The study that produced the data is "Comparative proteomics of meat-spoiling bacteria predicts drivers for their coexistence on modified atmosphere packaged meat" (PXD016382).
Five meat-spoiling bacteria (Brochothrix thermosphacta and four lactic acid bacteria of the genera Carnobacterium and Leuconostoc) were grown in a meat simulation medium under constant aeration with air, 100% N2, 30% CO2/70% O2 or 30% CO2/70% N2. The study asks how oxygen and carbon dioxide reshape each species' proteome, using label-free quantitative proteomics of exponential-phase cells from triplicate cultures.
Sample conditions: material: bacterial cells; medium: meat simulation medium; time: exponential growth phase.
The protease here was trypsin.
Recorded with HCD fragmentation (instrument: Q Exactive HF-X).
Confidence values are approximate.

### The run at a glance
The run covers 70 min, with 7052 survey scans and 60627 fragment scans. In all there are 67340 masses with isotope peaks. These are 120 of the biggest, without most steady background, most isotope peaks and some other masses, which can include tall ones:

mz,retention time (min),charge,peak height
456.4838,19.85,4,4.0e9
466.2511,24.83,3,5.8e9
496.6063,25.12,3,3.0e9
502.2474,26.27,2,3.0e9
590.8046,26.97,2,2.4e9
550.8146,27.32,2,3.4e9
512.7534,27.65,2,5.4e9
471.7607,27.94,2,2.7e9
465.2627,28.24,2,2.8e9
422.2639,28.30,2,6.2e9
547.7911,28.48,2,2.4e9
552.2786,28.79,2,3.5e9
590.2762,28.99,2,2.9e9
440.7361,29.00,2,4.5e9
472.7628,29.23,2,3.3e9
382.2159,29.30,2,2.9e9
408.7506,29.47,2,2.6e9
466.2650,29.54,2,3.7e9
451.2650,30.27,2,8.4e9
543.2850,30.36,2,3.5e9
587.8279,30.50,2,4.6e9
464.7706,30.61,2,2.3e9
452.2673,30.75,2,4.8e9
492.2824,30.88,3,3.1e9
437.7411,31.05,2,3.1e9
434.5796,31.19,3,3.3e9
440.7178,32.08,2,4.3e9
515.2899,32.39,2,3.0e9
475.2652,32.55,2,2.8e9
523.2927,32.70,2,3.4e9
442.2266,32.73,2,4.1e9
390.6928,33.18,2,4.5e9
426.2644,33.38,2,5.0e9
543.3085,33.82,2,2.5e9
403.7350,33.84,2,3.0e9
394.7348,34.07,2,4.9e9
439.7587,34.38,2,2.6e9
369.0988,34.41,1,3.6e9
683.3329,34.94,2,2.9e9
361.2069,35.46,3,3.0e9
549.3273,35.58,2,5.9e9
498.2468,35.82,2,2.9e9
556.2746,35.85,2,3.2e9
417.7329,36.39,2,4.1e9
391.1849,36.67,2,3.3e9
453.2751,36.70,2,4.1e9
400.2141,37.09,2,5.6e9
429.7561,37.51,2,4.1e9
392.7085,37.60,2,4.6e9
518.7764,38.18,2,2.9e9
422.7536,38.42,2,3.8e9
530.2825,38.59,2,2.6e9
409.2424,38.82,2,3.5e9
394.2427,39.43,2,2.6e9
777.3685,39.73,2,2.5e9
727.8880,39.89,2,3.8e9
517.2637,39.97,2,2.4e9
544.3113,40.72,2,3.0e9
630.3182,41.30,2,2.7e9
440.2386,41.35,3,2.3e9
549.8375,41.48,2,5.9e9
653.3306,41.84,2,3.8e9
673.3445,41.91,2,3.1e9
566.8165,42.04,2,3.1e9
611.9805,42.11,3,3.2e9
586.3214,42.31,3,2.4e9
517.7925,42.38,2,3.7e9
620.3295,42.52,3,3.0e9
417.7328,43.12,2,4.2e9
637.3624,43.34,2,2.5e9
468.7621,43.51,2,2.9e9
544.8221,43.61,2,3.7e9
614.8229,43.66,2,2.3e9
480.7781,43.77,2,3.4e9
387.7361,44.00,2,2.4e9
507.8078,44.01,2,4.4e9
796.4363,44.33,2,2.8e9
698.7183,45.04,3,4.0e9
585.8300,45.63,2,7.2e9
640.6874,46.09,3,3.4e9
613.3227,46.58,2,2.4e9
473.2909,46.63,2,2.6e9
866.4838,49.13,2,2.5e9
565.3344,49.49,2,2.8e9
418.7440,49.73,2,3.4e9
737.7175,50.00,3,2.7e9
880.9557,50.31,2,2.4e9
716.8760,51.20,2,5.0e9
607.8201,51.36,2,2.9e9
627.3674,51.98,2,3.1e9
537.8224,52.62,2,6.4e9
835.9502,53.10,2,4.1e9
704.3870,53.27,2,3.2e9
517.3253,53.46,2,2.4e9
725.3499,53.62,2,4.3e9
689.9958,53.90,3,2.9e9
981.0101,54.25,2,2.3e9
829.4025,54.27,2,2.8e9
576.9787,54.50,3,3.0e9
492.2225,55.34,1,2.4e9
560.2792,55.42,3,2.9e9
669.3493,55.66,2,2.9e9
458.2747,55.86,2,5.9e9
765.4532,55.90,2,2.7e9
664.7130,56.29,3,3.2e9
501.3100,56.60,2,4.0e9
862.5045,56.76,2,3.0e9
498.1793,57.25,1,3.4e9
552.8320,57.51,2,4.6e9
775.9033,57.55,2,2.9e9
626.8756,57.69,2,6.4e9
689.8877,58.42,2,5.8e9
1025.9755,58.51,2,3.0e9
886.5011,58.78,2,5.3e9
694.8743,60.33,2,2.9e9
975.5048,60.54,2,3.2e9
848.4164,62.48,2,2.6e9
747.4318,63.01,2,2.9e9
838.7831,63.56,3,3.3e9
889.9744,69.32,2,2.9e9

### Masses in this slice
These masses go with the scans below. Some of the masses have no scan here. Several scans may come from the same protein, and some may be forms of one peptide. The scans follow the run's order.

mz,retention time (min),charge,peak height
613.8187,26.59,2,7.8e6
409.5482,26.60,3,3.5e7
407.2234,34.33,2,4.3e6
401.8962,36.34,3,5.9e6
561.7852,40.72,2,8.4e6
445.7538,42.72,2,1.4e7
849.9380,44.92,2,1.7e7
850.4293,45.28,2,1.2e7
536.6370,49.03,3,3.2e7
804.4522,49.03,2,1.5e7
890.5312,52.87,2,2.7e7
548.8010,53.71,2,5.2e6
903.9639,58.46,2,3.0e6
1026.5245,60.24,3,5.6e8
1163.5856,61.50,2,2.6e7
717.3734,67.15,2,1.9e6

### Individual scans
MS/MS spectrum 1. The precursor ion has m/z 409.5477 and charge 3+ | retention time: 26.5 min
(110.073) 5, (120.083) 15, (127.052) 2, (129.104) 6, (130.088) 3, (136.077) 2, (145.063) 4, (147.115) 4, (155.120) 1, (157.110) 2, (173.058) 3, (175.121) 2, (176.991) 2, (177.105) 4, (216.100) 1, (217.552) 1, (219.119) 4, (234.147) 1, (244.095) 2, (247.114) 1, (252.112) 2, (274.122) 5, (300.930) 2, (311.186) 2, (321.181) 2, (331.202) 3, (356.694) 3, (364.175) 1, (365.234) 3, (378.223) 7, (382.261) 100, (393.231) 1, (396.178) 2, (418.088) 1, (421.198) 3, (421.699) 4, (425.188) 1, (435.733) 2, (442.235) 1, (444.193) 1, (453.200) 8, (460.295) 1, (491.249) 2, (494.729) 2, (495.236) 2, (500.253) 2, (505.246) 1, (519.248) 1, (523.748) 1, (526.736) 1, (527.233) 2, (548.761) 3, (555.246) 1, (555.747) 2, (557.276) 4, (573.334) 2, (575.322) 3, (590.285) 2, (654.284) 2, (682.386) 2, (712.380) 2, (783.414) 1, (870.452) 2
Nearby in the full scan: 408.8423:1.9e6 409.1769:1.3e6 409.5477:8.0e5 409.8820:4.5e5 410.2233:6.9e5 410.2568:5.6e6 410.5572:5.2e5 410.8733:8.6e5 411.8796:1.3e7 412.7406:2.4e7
Peak labels: 175.121 [y(1) +R], 460.295 [y(4) +ATL], 575.322 [y(5) +D], 712.380 [y(6) +H], 356.694 [y(6)^2+], 783.414 [y(7) +A], 870.452 [y(8) +S], 435.733 [y(8)^2+], 500.253 [y(9)^2+ +E], 557.276 [y(10)^2+ +N], 157.110 [y(1)-18], 491.249 [y(9)-18^2+], 548.761 [y(10)-17^2+], 110.073 [imm(H)]
Peptide: INESAHDATLR (good, 90%)

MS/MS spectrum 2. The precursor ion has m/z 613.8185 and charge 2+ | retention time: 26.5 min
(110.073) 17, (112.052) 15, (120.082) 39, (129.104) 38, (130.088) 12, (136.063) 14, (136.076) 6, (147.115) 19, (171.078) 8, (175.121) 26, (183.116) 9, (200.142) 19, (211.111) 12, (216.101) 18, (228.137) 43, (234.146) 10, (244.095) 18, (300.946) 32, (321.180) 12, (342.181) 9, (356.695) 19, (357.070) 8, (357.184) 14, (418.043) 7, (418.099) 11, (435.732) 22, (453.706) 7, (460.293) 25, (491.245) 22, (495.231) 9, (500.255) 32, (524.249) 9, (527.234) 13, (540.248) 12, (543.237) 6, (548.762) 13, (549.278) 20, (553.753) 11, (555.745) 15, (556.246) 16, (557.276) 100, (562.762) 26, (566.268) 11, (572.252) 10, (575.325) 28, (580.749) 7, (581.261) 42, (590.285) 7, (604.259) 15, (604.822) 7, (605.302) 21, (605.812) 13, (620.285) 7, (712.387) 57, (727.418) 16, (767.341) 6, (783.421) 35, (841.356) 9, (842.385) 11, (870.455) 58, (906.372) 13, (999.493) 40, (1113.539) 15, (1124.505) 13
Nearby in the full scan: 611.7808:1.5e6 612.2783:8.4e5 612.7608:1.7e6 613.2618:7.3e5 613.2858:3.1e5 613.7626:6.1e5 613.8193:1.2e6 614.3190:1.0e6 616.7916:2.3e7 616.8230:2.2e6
Same neutral mass as scan 1, in a different charge state and at about the same time. Recurring here: that scan's y(5), y(6), y(6)^2+, y(7), y(8), y(8)^2+, y(9)^2+ and y(10)^2+.
Peak labels: 175.121 [y(1) +R], 460.293 [y(4) +ATL], 575.325 [y(5) +D], 712.387 [y(6) +H], 356.695 [y(6)^2+], 783.421 [y(7) +A], 870.455 [y(8) +S], 435.732 [y(8)^2+], 999.493 [y(9) +E], 500.255 [y(9)^2+], 1113.539 [y(10) +N], 557.276 [y(10)^2+], 228.137 [b(2) +IN], 357.184 [b(3) +E], 767.341 [b(7)], 491.245 [y(9)-18^2+], 548.762 [y(10)-17^2+], 211.111 [b(2)-17], 200.142 [a(2)], 605.302 [parent-17^2+], 216.101 [internal NE-28], 244.095 [internal NE], 110.073 [imm(H)]
Peptide: INESAHDATLR (firm, 99%)

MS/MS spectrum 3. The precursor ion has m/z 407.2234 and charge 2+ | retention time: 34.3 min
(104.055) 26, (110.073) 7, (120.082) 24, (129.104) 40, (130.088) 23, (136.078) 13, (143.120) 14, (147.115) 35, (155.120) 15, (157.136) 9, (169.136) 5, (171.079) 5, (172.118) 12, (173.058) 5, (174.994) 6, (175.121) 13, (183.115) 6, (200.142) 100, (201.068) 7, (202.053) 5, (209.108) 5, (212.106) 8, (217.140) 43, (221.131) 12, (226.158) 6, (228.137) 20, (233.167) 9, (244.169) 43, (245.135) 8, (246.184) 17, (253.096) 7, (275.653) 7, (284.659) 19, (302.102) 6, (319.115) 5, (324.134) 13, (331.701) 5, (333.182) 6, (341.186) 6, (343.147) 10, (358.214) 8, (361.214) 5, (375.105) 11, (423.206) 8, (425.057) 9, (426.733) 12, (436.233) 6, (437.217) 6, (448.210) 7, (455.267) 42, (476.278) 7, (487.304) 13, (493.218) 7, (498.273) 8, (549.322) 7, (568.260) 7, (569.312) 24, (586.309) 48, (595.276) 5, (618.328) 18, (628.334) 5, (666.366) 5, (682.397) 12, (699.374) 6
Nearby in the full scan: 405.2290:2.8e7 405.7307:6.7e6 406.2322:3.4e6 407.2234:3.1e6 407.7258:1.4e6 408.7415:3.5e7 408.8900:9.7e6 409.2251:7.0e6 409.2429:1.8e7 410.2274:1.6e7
Peak labels: 147.115 [y(1) +K], 246.184 [y(2) +V], 361.214 [y(3) +D], 498.273 [y(4) +H], 569.312 [y(5) +A], 682.397 [y(6) +L], 245.135 [b(2) +ML], 568.260 [b(5) +AHD], 129.104 [y(1)-18], 130.088 [y(1)-17], 217.140 [a(2)], 324.134 [internal AHD], 423.206 [internal AHDV], 437.217 [internal LAHD], 104.055 [imm(M)], 110.073 [imm(H)]
Peptide: MLAHDVK (firm, 99%)

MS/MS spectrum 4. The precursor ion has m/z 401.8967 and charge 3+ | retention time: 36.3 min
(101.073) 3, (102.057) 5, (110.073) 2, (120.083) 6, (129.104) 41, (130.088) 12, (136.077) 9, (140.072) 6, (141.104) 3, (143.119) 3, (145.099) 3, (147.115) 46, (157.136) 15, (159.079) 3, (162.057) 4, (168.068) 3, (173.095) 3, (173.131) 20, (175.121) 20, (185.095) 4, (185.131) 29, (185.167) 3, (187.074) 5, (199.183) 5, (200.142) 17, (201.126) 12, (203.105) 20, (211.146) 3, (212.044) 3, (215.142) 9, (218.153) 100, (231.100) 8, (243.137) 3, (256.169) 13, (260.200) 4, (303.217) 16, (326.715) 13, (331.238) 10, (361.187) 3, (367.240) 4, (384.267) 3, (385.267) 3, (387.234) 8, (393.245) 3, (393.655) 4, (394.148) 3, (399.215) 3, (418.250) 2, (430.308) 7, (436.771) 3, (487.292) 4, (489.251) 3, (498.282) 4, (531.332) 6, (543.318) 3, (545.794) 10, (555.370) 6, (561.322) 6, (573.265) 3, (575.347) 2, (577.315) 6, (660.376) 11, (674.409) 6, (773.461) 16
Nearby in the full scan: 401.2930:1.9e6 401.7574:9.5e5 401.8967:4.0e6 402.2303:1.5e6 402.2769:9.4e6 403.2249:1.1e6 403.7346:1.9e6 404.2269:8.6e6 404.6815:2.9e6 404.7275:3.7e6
Peak labels: 175.121 [y(1) +R], 303.217 [y(2) +K], 418.250 [y(3) +D], 531.332 [y(4) +L], 660.376 [y(5) +E], 773.461 [y(6) +I], 387.234 [y(6)^2+], 436.771 [y(7)^2+ +V], 487.292 [y(8)^2+ +T], 231.100 [b(2) +TE], 203.105 [a(2)], 102.057 [imm(E)]
Peptide: TETVIELDKR (firm, 99%)

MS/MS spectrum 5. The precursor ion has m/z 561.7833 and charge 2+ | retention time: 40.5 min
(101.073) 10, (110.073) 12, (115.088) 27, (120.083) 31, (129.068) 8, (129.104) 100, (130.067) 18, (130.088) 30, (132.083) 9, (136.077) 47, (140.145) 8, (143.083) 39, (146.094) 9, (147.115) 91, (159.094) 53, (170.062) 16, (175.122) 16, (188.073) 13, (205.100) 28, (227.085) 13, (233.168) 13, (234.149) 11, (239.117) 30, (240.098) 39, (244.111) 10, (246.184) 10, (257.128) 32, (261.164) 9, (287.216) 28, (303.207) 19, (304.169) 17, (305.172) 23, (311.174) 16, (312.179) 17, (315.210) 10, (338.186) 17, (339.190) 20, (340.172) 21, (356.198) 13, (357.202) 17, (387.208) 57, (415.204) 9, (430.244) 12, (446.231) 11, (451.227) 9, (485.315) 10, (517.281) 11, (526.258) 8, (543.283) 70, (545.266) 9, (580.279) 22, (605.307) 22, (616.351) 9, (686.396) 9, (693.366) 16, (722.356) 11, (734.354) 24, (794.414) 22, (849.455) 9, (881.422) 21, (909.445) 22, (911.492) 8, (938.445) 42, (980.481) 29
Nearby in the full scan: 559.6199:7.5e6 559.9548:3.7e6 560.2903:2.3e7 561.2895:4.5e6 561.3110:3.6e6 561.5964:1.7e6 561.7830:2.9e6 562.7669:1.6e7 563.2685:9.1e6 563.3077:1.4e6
Peak labels: 175.122 [y(1) +R], 304.169 [y(2) +E], 580.279 [y(4) +EF], 693.366 [y(5) +L], 794.414 [y(6) +T], 909.445 [y(7) +D], 980.481 [y(8) +A], 526.258 [y(9)^2+ +A], 143.083 [b(2) +AA], 543.283 [b(6)], 338.186 [y(5)-18^2+], 115.088 [a(2)], 120.083 [imm(F)]
Peptide: AAADTLEFER (firm, 99%)
Likely interfering peptide: WGFENTQSR, charge 2, m/z 562.77; its peaks: 244.111 [b(2)], 605.307 [y(5)], 734.354 [y(6)], 881.422 [y(7)], 938.445 [y(8)]

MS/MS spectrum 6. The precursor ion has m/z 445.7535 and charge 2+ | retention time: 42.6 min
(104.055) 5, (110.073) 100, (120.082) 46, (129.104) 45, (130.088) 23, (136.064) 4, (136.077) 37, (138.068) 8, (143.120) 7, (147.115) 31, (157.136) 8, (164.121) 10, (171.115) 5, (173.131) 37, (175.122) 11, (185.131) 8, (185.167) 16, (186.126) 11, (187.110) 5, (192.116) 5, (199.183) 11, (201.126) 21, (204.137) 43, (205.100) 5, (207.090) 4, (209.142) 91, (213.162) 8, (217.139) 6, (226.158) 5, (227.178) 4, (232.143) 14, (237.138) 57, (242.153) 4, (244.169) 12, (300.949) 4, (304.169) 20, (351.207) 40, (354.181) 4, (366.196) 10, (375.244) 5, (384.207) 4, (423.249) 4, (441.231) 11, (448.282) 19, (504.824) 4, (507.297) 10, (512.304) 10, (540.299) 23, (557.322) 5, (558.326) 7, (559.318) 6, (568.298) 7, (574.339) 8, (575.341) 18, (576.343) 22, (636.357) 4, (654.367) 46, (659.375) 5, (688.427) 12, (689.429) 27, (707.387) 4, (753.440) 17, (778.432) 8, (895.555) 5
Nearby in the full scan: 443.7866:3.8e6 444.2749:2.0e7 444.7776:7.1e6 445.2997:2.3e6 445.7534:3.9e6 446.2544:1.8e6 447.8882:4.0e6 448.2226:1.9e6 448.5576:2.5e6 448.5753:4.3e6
Peak labels: 147.115 [y(1) +K], 204.137 [y(2) +G], 351.207 [y(3) +F], 507.297 [y(5) +GV], 654.367 [y(6) +F], 753.440 [y(7) +V], 237.138 [b(2) +HV], 384.207 [b(3) +F], 441.231 [b(4) +G], 540.299 [b(5) +V], 129.104 [y(1)-18], 130.088 [y(1)-17], 186.126 [y(2)-18], 187.110 [y(2)-17], 366.196 [b(3)-18], 209.142 [a(2)], 512.304 [a(5)], 205.100 [internal FG], 304.169 [internal VFG], 110.073 [imm(H)], 120.082 [imm(F)]
Peptide: HVFGVFGK (firm, 99%)

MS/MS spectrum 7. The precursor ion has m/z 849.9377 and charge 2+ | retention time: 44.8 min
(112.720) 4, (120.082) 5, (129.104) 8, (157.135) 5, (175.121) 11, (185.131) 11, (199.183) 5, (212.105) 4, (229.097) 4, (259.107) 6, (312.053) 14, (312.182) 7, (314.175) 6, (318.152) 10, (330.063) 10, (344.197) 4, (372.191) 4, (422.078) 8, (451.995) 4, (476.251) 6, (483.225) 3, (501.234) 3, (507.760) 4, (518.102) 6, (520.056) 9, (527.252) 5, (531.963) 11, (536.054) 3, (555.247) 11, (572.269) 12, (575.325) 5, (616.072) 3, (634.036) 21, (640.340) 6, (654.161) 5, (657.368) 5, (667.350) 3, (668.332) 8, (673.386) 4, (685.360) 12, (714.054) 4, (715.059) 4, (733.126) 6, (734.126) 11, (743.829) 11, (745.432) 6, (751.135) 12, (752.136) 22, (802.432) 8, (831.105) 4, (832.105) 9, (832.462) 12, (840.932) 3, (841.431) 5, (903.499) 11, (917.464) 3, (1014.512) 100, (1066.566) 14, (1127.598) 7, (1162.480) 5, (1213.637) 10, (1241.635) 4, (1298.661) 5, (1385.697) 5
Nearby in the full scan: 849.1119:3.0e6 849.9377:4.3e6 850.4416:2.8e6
Peak labels: 476.251 [y(5)], 575.325 [y(6) +V], 745.432 [y(8) +GI], 832.462 [y(9) +S], 903.499 [y(10) +A], 1066.566 [y(11) +Y], 1213.637 [y(12) +F], 372.191 [y(4)-17], 129.104 [a(2)], 840.932 [parent-18^2+], 841.431 [parent-17^2+], 120.082 [imm(F)]
Peptide: GVNNTFYASGIVSNGAK (good, 90%)

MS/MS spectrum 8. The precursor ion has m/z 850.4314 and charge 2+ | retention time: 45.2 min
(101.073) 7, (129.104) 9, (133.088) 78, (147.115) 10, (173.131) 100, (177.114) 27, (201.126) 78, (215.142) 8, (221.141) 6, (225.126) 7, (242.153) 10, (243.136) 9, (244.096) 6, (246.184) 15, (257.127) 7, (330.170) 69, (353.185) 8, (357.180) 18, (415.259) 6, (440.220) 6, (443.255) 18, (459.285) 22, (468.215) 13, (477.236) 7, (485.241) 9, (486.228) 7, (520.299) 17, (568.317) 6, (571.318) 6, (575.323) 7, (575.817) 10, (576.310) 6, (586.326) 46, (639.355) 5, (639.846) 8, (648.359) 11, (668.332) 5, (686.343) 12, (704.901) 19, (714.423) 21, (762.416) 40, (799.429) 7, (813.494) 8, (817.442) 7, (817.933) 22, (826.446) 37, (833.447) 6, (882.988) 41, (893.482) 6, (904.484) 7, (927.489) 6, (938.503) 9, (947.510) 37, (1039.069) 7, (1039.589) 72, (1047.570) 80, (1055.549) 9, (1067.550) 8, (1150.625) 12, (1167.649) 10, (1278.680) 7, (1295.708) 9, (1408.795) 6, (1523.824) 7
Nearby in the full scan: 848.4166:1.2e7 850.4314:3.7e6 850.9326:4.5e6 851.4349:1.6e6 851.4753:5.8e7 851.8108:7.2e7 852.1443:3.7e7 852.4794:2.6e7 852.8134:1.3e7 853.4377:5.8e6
Peak labels: no assignments
Peptide: no confident match

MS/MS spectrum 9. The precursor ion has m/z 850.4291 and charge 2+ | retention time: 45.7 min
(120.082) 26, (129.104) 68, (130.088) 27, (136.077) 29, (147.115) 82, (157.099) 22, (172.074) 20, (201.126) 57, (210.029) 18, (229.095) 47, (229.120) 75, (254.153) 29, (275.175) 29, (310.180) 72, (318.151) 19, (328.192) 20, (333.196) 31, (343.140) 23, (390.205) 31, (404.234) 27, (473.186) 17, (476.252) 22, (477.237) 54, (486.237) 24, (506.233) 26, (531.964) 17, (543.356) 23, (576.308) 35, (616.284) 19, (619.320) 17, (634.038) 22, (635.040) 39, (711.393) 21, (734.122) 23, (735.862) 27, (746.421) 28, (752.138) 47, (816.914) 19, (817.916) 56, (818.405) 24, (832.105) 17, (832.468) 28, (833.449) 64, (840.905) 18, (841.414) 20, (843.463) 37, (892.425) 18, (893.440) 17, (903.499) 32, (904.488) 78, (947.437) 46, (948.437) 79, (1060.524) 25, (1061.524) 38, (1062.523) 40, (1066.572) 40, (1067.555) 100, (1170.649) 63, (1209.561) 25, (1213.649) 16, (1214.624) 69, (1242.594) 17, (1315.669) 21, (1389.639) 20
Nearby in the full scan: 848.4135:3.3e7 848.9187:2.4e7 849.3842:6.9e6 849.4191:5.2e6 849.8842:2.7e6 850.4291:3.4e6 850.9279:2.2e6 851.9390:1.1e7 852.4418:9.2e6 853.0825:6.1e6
Relative to scan 7, the neutral mass is about 0.98 Da heavier. Shifted by that mass: scan 7's y(5) to 477.237, y(6) to 576.308, y(8) to 746.421, y(9) to 833.449, y(10) to 904.488.
Peak labels: 147.115 [y(1) +K], 275.175 [y(3) +GA], 390.205 [y(4) +N(deam)], 477.237 [y(5) +S], 576.308 [y(6) +V], 746.421 [y(8) +GI], 833.449 [y(9) +S], 904.488 [y(10) +A], 1067.555 [y(11) +Y], 1214.624 [y(12) +F], 1315.669 [y(13) +T], 157.099 [b(2) +GV], 486.237 [b(5) +NNT], 130.088 [y(1)-17], 201.126 [y(2)-17], 616.284 [b(6)-17], 129.104 [a(2)], 120.082 [imm(F)], 136.077 [imm(Y)]
Peptide: GVNNTFYASGIVSN(deam)GAK (firm, 98%)

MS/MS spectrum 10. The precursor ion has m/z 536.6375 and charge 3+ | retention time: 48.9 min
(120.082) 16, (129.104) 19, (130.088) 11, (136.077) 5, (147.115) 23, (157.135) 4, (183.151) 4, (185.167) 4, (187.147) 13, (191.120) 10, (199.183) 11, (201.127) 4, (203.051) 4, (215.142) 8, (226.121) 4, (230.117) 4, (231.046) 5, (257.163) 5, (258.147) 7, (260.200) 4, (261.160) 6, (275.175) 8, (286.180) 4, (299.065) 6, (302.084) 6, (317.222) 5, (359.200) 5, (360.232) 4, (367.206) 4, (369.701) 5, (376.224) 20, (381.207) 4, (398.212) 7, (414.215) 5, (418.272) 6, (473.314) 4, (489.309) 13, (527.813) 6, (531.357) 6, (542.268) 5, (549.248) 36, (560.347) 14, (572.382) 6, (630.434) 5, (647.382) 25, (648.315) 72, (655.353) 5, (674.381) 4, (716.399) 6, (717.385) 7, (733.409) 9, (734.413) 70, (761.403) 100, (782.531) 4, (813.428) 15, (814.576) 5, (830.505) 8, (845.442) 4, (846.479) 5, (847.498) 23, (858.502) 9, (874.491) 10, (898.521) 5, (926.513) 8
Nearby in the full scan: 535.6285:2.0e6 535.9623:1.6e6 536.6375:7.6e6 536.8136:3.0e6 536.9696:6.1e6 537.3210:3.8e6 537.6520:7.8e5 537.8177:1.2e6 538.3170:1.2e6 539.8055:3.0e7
Peak labels: 147.115 [y(1) +K], 275.175 [y(2) +Q], 376.224 [y(3) +T], 489.309 [y(4) +L], 560.347 [y(5) +A], 647.382 [y(6) +S], 734.413 [y(7) +S], 847.498 [y(8) +I], 549.248 [b(4)], 648.315 [b(5) +V], 761.403 [b(6) +L], 381.207 [b(6)^2+], 874.491 [b(7) +I], 129.104 [y(1)-18], 130.088 [y(1)-17], 257.163 [y(2)-18], 258.147 [y(2)-17], 359.200 [y(3)-17], 716.399 [y(7)-18], 717.385 [y(7)-17], 733.409 [a(6)], 187.147 [internal LT-28], 201.127 [internal IS], 215.142 [internal LT], 230.117 [internal TQ], 286.180 [internal ALT], 136.077 [imm(Y)]
Peptide: NRYDVLISSALTQK (firm, 99%)

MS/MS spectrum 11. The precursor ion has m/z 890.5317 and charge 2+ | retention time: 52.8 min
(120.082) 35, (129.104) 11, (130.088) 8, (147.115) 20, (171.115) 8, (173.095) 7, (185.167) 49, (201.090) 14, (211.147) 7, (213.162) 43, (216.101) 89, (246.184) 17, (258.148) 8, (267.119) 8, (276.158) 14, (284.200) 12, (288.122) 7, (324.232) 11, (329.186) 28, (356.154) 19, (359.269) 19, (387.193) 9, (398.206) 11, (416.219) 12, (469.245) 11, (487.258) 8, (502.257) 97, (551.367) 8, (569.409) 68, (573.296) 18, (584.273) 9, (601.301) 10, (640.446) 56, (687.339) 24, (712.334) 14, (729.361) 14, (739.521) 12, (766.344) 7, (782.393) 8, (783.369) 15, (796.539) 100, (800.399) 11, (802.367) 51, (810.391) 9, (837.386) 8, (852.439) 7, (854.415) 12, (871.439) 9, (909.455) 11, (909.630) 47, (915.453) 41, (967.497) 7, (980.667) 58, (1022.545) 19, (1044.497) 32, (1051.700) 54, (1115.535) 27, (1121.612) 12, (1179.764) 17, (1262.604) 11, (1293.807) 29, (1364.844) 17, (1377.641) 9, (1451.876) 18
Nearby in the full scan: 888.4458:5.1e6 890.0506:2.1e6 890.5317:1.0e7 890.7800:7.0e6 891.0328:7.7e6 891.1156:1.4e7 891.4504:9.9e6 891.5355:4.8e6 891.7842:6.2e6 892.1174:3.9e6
Peak labels: 147.115 [y(1) +K], 246.184 [y(2) +V], 359.269 [y(3) +I], 569.409 [y(5) +PI], 640.446 [y(6) +A], 739.521 [y(7) +V], 796.539 [y(8) +G], 909.630 [y(9) +I], 980.667 [y(10) +A], 1051.700 [y(11) +A], 1179.764 [y(12) +Q], 1293.807 [y(13) +N], 1364.844 [y(14) +A], 1451.876 [y(15) +S], 216.101 [b(2) +TN], 329.186 [b(3) +L], 416.219 [b(4) +S], 487.258 [b(5) +A], 601.301 [b(6) +N], 729.361 [b(7) +Q], 800.399 [b(8) +A], 871.439 [b(9) +A], 129.104 [y(1)-18], 130.088 [y(1)-17], 398.206 [b(4)-18], 469.245 [b(5)-18], 584.273 [b(6)-17], 712.334 [b(7)-17], 782.393 [b(8)-18], 783.369 [b(8)-17], 854.415 [b(9)-17], 967.497 [b(10)-17], 171.115 [internal IG], 185.167 [internal IV-28], 211.147 [internal PI], 213.162 [internal IV], 324.232 [internal PII]
Peptide: TNLSANQAAIGVAPIIVK (firm, 99%)

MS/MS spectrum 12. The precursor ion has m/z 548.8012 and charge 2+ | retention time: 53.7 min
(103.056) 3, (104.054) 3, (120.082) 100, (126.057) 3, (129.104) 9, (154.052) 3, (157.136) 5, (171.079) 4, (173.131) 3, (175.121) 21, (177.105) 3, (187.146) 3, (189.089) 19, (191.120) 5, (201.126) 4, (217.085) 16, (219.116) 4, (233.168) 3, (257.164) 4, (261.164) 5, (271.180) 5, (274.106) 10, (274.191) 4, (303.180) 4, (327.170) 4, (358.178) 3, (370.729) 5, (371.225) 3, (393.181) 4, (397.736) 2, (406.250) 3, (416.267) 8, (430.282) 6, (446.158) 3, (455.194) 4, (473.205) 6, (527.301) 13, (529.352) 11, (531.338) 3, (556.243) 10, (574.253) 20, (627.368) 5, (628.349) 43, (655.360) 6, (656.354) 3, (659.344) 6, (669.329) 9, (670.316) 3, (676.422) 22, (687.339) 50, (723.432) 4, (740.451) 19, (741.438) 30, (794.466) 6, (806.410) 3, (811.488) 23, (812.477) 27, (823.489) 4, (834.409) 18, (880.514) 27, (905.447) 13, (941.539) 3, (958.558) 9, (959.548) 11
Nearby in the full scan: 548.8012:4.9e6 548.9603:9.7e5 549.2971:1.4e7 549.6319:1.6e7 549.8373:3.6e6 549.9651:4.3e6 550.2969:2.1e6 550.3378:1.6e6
Peak labels: 175.121 [y(1) +R], 303.180 [y(2) +Q], 416.267 [y(3) +I], 529.352 [y(4) +L], 676.422 [y(5) +F], 823.489 [y(6) +F], 880.514 [y(7) +G], 217.085 [b(2) +SE], 274.106 [b(3) +G], 905.447 [b(8)-17], 189.089 [a(2)], 120.082 [imm(F)]
Peptide: SEGFFLIQR (firm, 99%)

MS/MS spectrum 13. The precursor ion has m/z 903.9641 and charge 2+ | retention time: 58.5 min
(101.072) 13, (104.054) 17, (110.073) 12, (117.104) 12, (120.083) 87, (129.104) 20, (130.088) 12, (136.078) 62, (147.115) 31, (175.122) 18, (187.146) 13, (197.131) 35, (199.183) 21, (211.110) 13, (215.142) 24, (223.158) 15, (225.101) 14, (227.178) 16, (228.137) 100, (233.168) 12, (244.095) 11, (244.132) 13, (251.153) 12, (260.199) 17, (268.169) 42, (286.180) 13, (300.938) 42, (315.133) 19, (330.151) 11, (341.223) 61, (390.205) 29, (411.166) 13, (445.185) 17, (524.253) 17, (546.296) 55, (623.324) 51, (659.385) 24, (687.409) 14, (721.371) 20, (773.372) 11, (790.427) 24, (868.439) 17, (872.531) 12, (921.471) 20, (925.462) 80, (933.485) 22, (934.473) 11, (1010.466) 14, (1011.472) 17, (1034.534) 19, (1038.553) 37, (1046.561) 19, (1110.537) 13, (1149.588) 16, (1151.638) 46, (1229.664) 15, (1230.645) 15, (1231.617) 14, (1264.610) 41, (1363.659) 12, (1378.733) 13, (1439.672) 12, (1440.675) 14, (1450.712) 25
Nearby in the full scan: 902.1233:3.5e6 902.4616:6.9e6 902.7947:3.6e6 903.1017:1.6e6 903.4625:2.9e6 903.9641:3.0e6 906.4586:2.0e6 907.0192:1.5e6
Peak labels: 147.115 [y(1) +K], 390.205 [y(3) +NE], 546.296 [y(5) +GV], 659.385 [y(6) +I], 790.427 [y(7) +M], 921.471 [y(8) +M], 1034.534 [y(9) +L], 1149.588 [y(10) +D], 1264.610 [y(11) +D], 1363.659 [y(12) +V], 1450.712 [y(13) +S], 215.142 [b(2) +IT], 286.180 [b(3) +A], 773.372 [b(8)], 129.104 [y(1)-18], 130.088 [y(1)-17], 197.131 [b(2)-18], 268.169 [b(3)-18], 868.439 [b(9)-18], 187.146 [a(2)], 244.132 [internal TAA], 104.054 [imm(M)]
Peptide: ITAASVDDLMMIGVNEK (firm, 99%)

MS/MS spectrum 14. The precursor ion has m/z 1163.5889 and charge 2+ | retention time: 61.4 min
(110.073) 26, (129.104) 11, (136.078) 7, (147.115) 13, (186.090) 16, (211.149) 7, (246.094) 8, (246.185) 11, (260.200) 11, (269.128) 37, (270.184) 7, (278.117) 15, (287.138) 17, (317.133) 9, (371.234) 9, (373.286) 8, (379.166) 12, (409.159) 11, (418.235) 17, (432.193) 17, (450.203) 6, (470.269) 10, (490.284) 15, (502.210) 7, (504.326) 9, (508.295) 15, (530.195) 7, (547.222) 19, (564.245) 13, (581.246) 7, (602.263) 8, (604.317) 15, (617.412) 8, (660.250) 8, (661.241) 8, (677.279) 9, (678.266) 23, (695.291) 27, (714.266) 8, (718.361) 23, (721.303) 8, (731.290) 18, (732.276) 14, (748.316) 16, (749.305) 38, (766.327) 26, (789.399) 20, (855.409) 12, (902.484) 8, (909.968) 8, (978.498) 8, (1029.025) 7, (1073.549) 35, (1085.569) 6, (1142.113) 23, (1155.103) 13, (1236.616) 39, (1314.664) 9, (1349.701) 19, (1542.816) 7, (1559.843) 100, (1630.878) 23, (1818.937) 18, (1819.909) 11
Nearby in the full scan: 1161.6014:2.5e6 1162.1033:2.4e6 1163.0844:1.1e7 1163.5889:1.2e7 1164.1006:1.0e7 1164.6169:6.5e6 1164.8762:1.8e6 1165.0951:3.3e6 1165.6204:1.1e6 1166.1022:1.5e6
Peak labels: 147.115 [y(1) +K], 246.185 [y(2) +V], 418.235 [y(4) +GD], 604.317 [y(5) +W], 718.361 [y(6) +N], 789.399 [y(7) +A], 902.484 [y(8) +L], 1073.549 [y(10) +GN], 1236.616 [y(11) +Y], 1349.701 [y(12) +I], 1559.843 [y(14) +PI], 1630.878 [y(15) +A], 186.090 [b(2) +NA], 287.138 [b(3) +T], 450.203 [b(4) +Y], 564.245 [b(5) +N], 695.291 [b(6) +M], 766.327 [b(7) +A], 129.104 [y(1)-18], 1542.816 [y(14)-17], 269.128 [b(3)-18], 432.193 [b(4)-18], 547.222 [b(5)-17], 677.279 [b(6)-18], 678.266 [b(6)-17], 748.316 [b(7)-18], 749.305 [b(7)-17], 211.149 [internal PI], 246.094 [internal NM], 278.117 [internal YN], 317.133 [internal NMA], 379.166 [internal TYN], 409.159 [internal YNM], 136.078 [imm(Y)]
Peptide: NATYNMAPIIYGNLANWGDVK isolated at M+1 (firm, 99%)

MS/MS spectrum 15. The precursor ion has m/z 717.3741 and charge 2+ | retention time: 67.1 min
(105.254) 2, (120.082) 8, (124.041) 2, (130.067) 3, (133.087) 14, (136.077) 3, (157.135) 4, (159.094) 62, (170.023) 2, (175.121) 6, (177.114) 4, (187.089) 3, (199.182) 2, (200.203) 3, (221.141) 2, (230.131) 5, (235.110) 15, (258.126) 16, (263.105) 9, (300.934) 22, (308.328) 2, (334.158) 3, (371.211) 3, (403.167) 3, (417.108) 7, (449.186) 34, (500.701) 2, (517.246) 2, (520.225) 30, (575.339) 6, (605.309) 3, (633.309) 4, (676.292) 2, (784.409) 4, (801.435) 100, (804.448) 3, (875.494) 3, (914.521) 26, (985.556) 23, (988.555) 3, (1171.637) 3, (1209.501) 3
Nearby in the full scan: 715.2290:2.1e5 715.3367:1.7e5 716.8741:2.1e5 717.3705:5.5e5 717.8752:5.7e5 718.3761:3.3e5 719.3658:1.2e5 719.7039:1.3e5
Peak labels: 175.121 [y(1) +R], 575.339 [y(4) +TWL], 801.435 [y(6) +PE], 914.521 [y(7) +L], 985.556 [y(8) +A], 1171.637 [y(9) +W], 263.105 [b(2) +DF], 449.186 [b(3) +W], 520.225 [b(4) +A], 633.309 [b(5) +L], 784.409 [y(6)-17], 235.110 [a(2)], 230.131 [internal WA-28], 258.126 [internal WA], 334.158 [internal FW], 371.211 [internal WAL], 120.082 [imm(F)], 159.094 [imm(W)]
Peptide: DFWALPETWLR (firm, 99%)

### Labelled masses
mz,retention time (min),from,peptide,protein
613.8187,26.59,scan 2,INESAHDATLR,NUDIX hydrolase (A0AB35G024)
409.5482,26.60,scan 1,INESAHDATLR,NUDIX hydrolase (A0AB35G024)
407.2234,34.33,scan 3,MLAHDVK,Putative hemin transport system permease protein HrtB (A0AB35FZY4)
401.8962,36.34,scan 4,TETVIELDKR,uvrC
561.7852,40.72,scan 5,AAADTLEFER,uvrC
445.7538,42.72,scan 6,HVFGVFGK,NUDIX hydrolase (A0AB35G024)
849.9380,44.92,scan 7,GVNNTFYASGIVSNGAK,Putative hemin transport system permease protein HrtB (A0AB35FZY4)
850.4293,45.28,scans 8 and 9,GVNNTFYASGIVSN(deam)GAK,Putative hemin transport system permease protein HrtB (A0AB35FZY4)
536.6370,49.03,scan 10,NRYDVLISSALTQK,Putative hemin transport system permease protein HrtB (A0AB35FZY4)
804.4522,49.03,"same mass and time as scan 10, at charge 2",NRYDVLISSALTQK,Putative hemin transport system permease protein HrtB (A0AB35FZY4)
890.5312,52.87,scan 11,TNLSANQAAIGVAPIIVK,Putative hemin transport system permease protein HrtB (A0AB35FZY4)
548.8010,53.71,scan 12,SEGFFLIQR,uvrC
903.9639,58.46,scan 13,ITAASVDDLMMIGVNEK,uvrC
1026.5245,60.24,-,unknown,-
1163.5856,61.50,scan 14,NATYNMAPIIYGNLANWGDVK isolated at M+1,Putative hemin transport system permease protein HrtB (A0AB35FZY4)
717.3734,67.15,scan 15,DFWALPETWLR,NUDIX hydrolase (A0AB35G024)

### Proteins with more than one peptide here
- Scans 1, 2, 6 and 15: 3 peptides of NUDIX hydrolase (KII88_05195, A0AB35G024). These scans cover residues 41-62 and 200-207 of its 246 residues.
- Scans 3, 7, 9, 10, 11 and 14: 5 peptides of Putative hemin transport system permease protein HrtB (KII88_06095, A0AB35FZY4). These scans cover residues 78-95, 128-141, 153-159 and 166-203 of its 351 residues.
- Scans 4, 5, 12 and 13: 4 peptides of UvrABC system protein C (uvrC, A0ABS7V3A0). These scans cover residues 212-221, 499-517 and 567-583 of its 596 residues.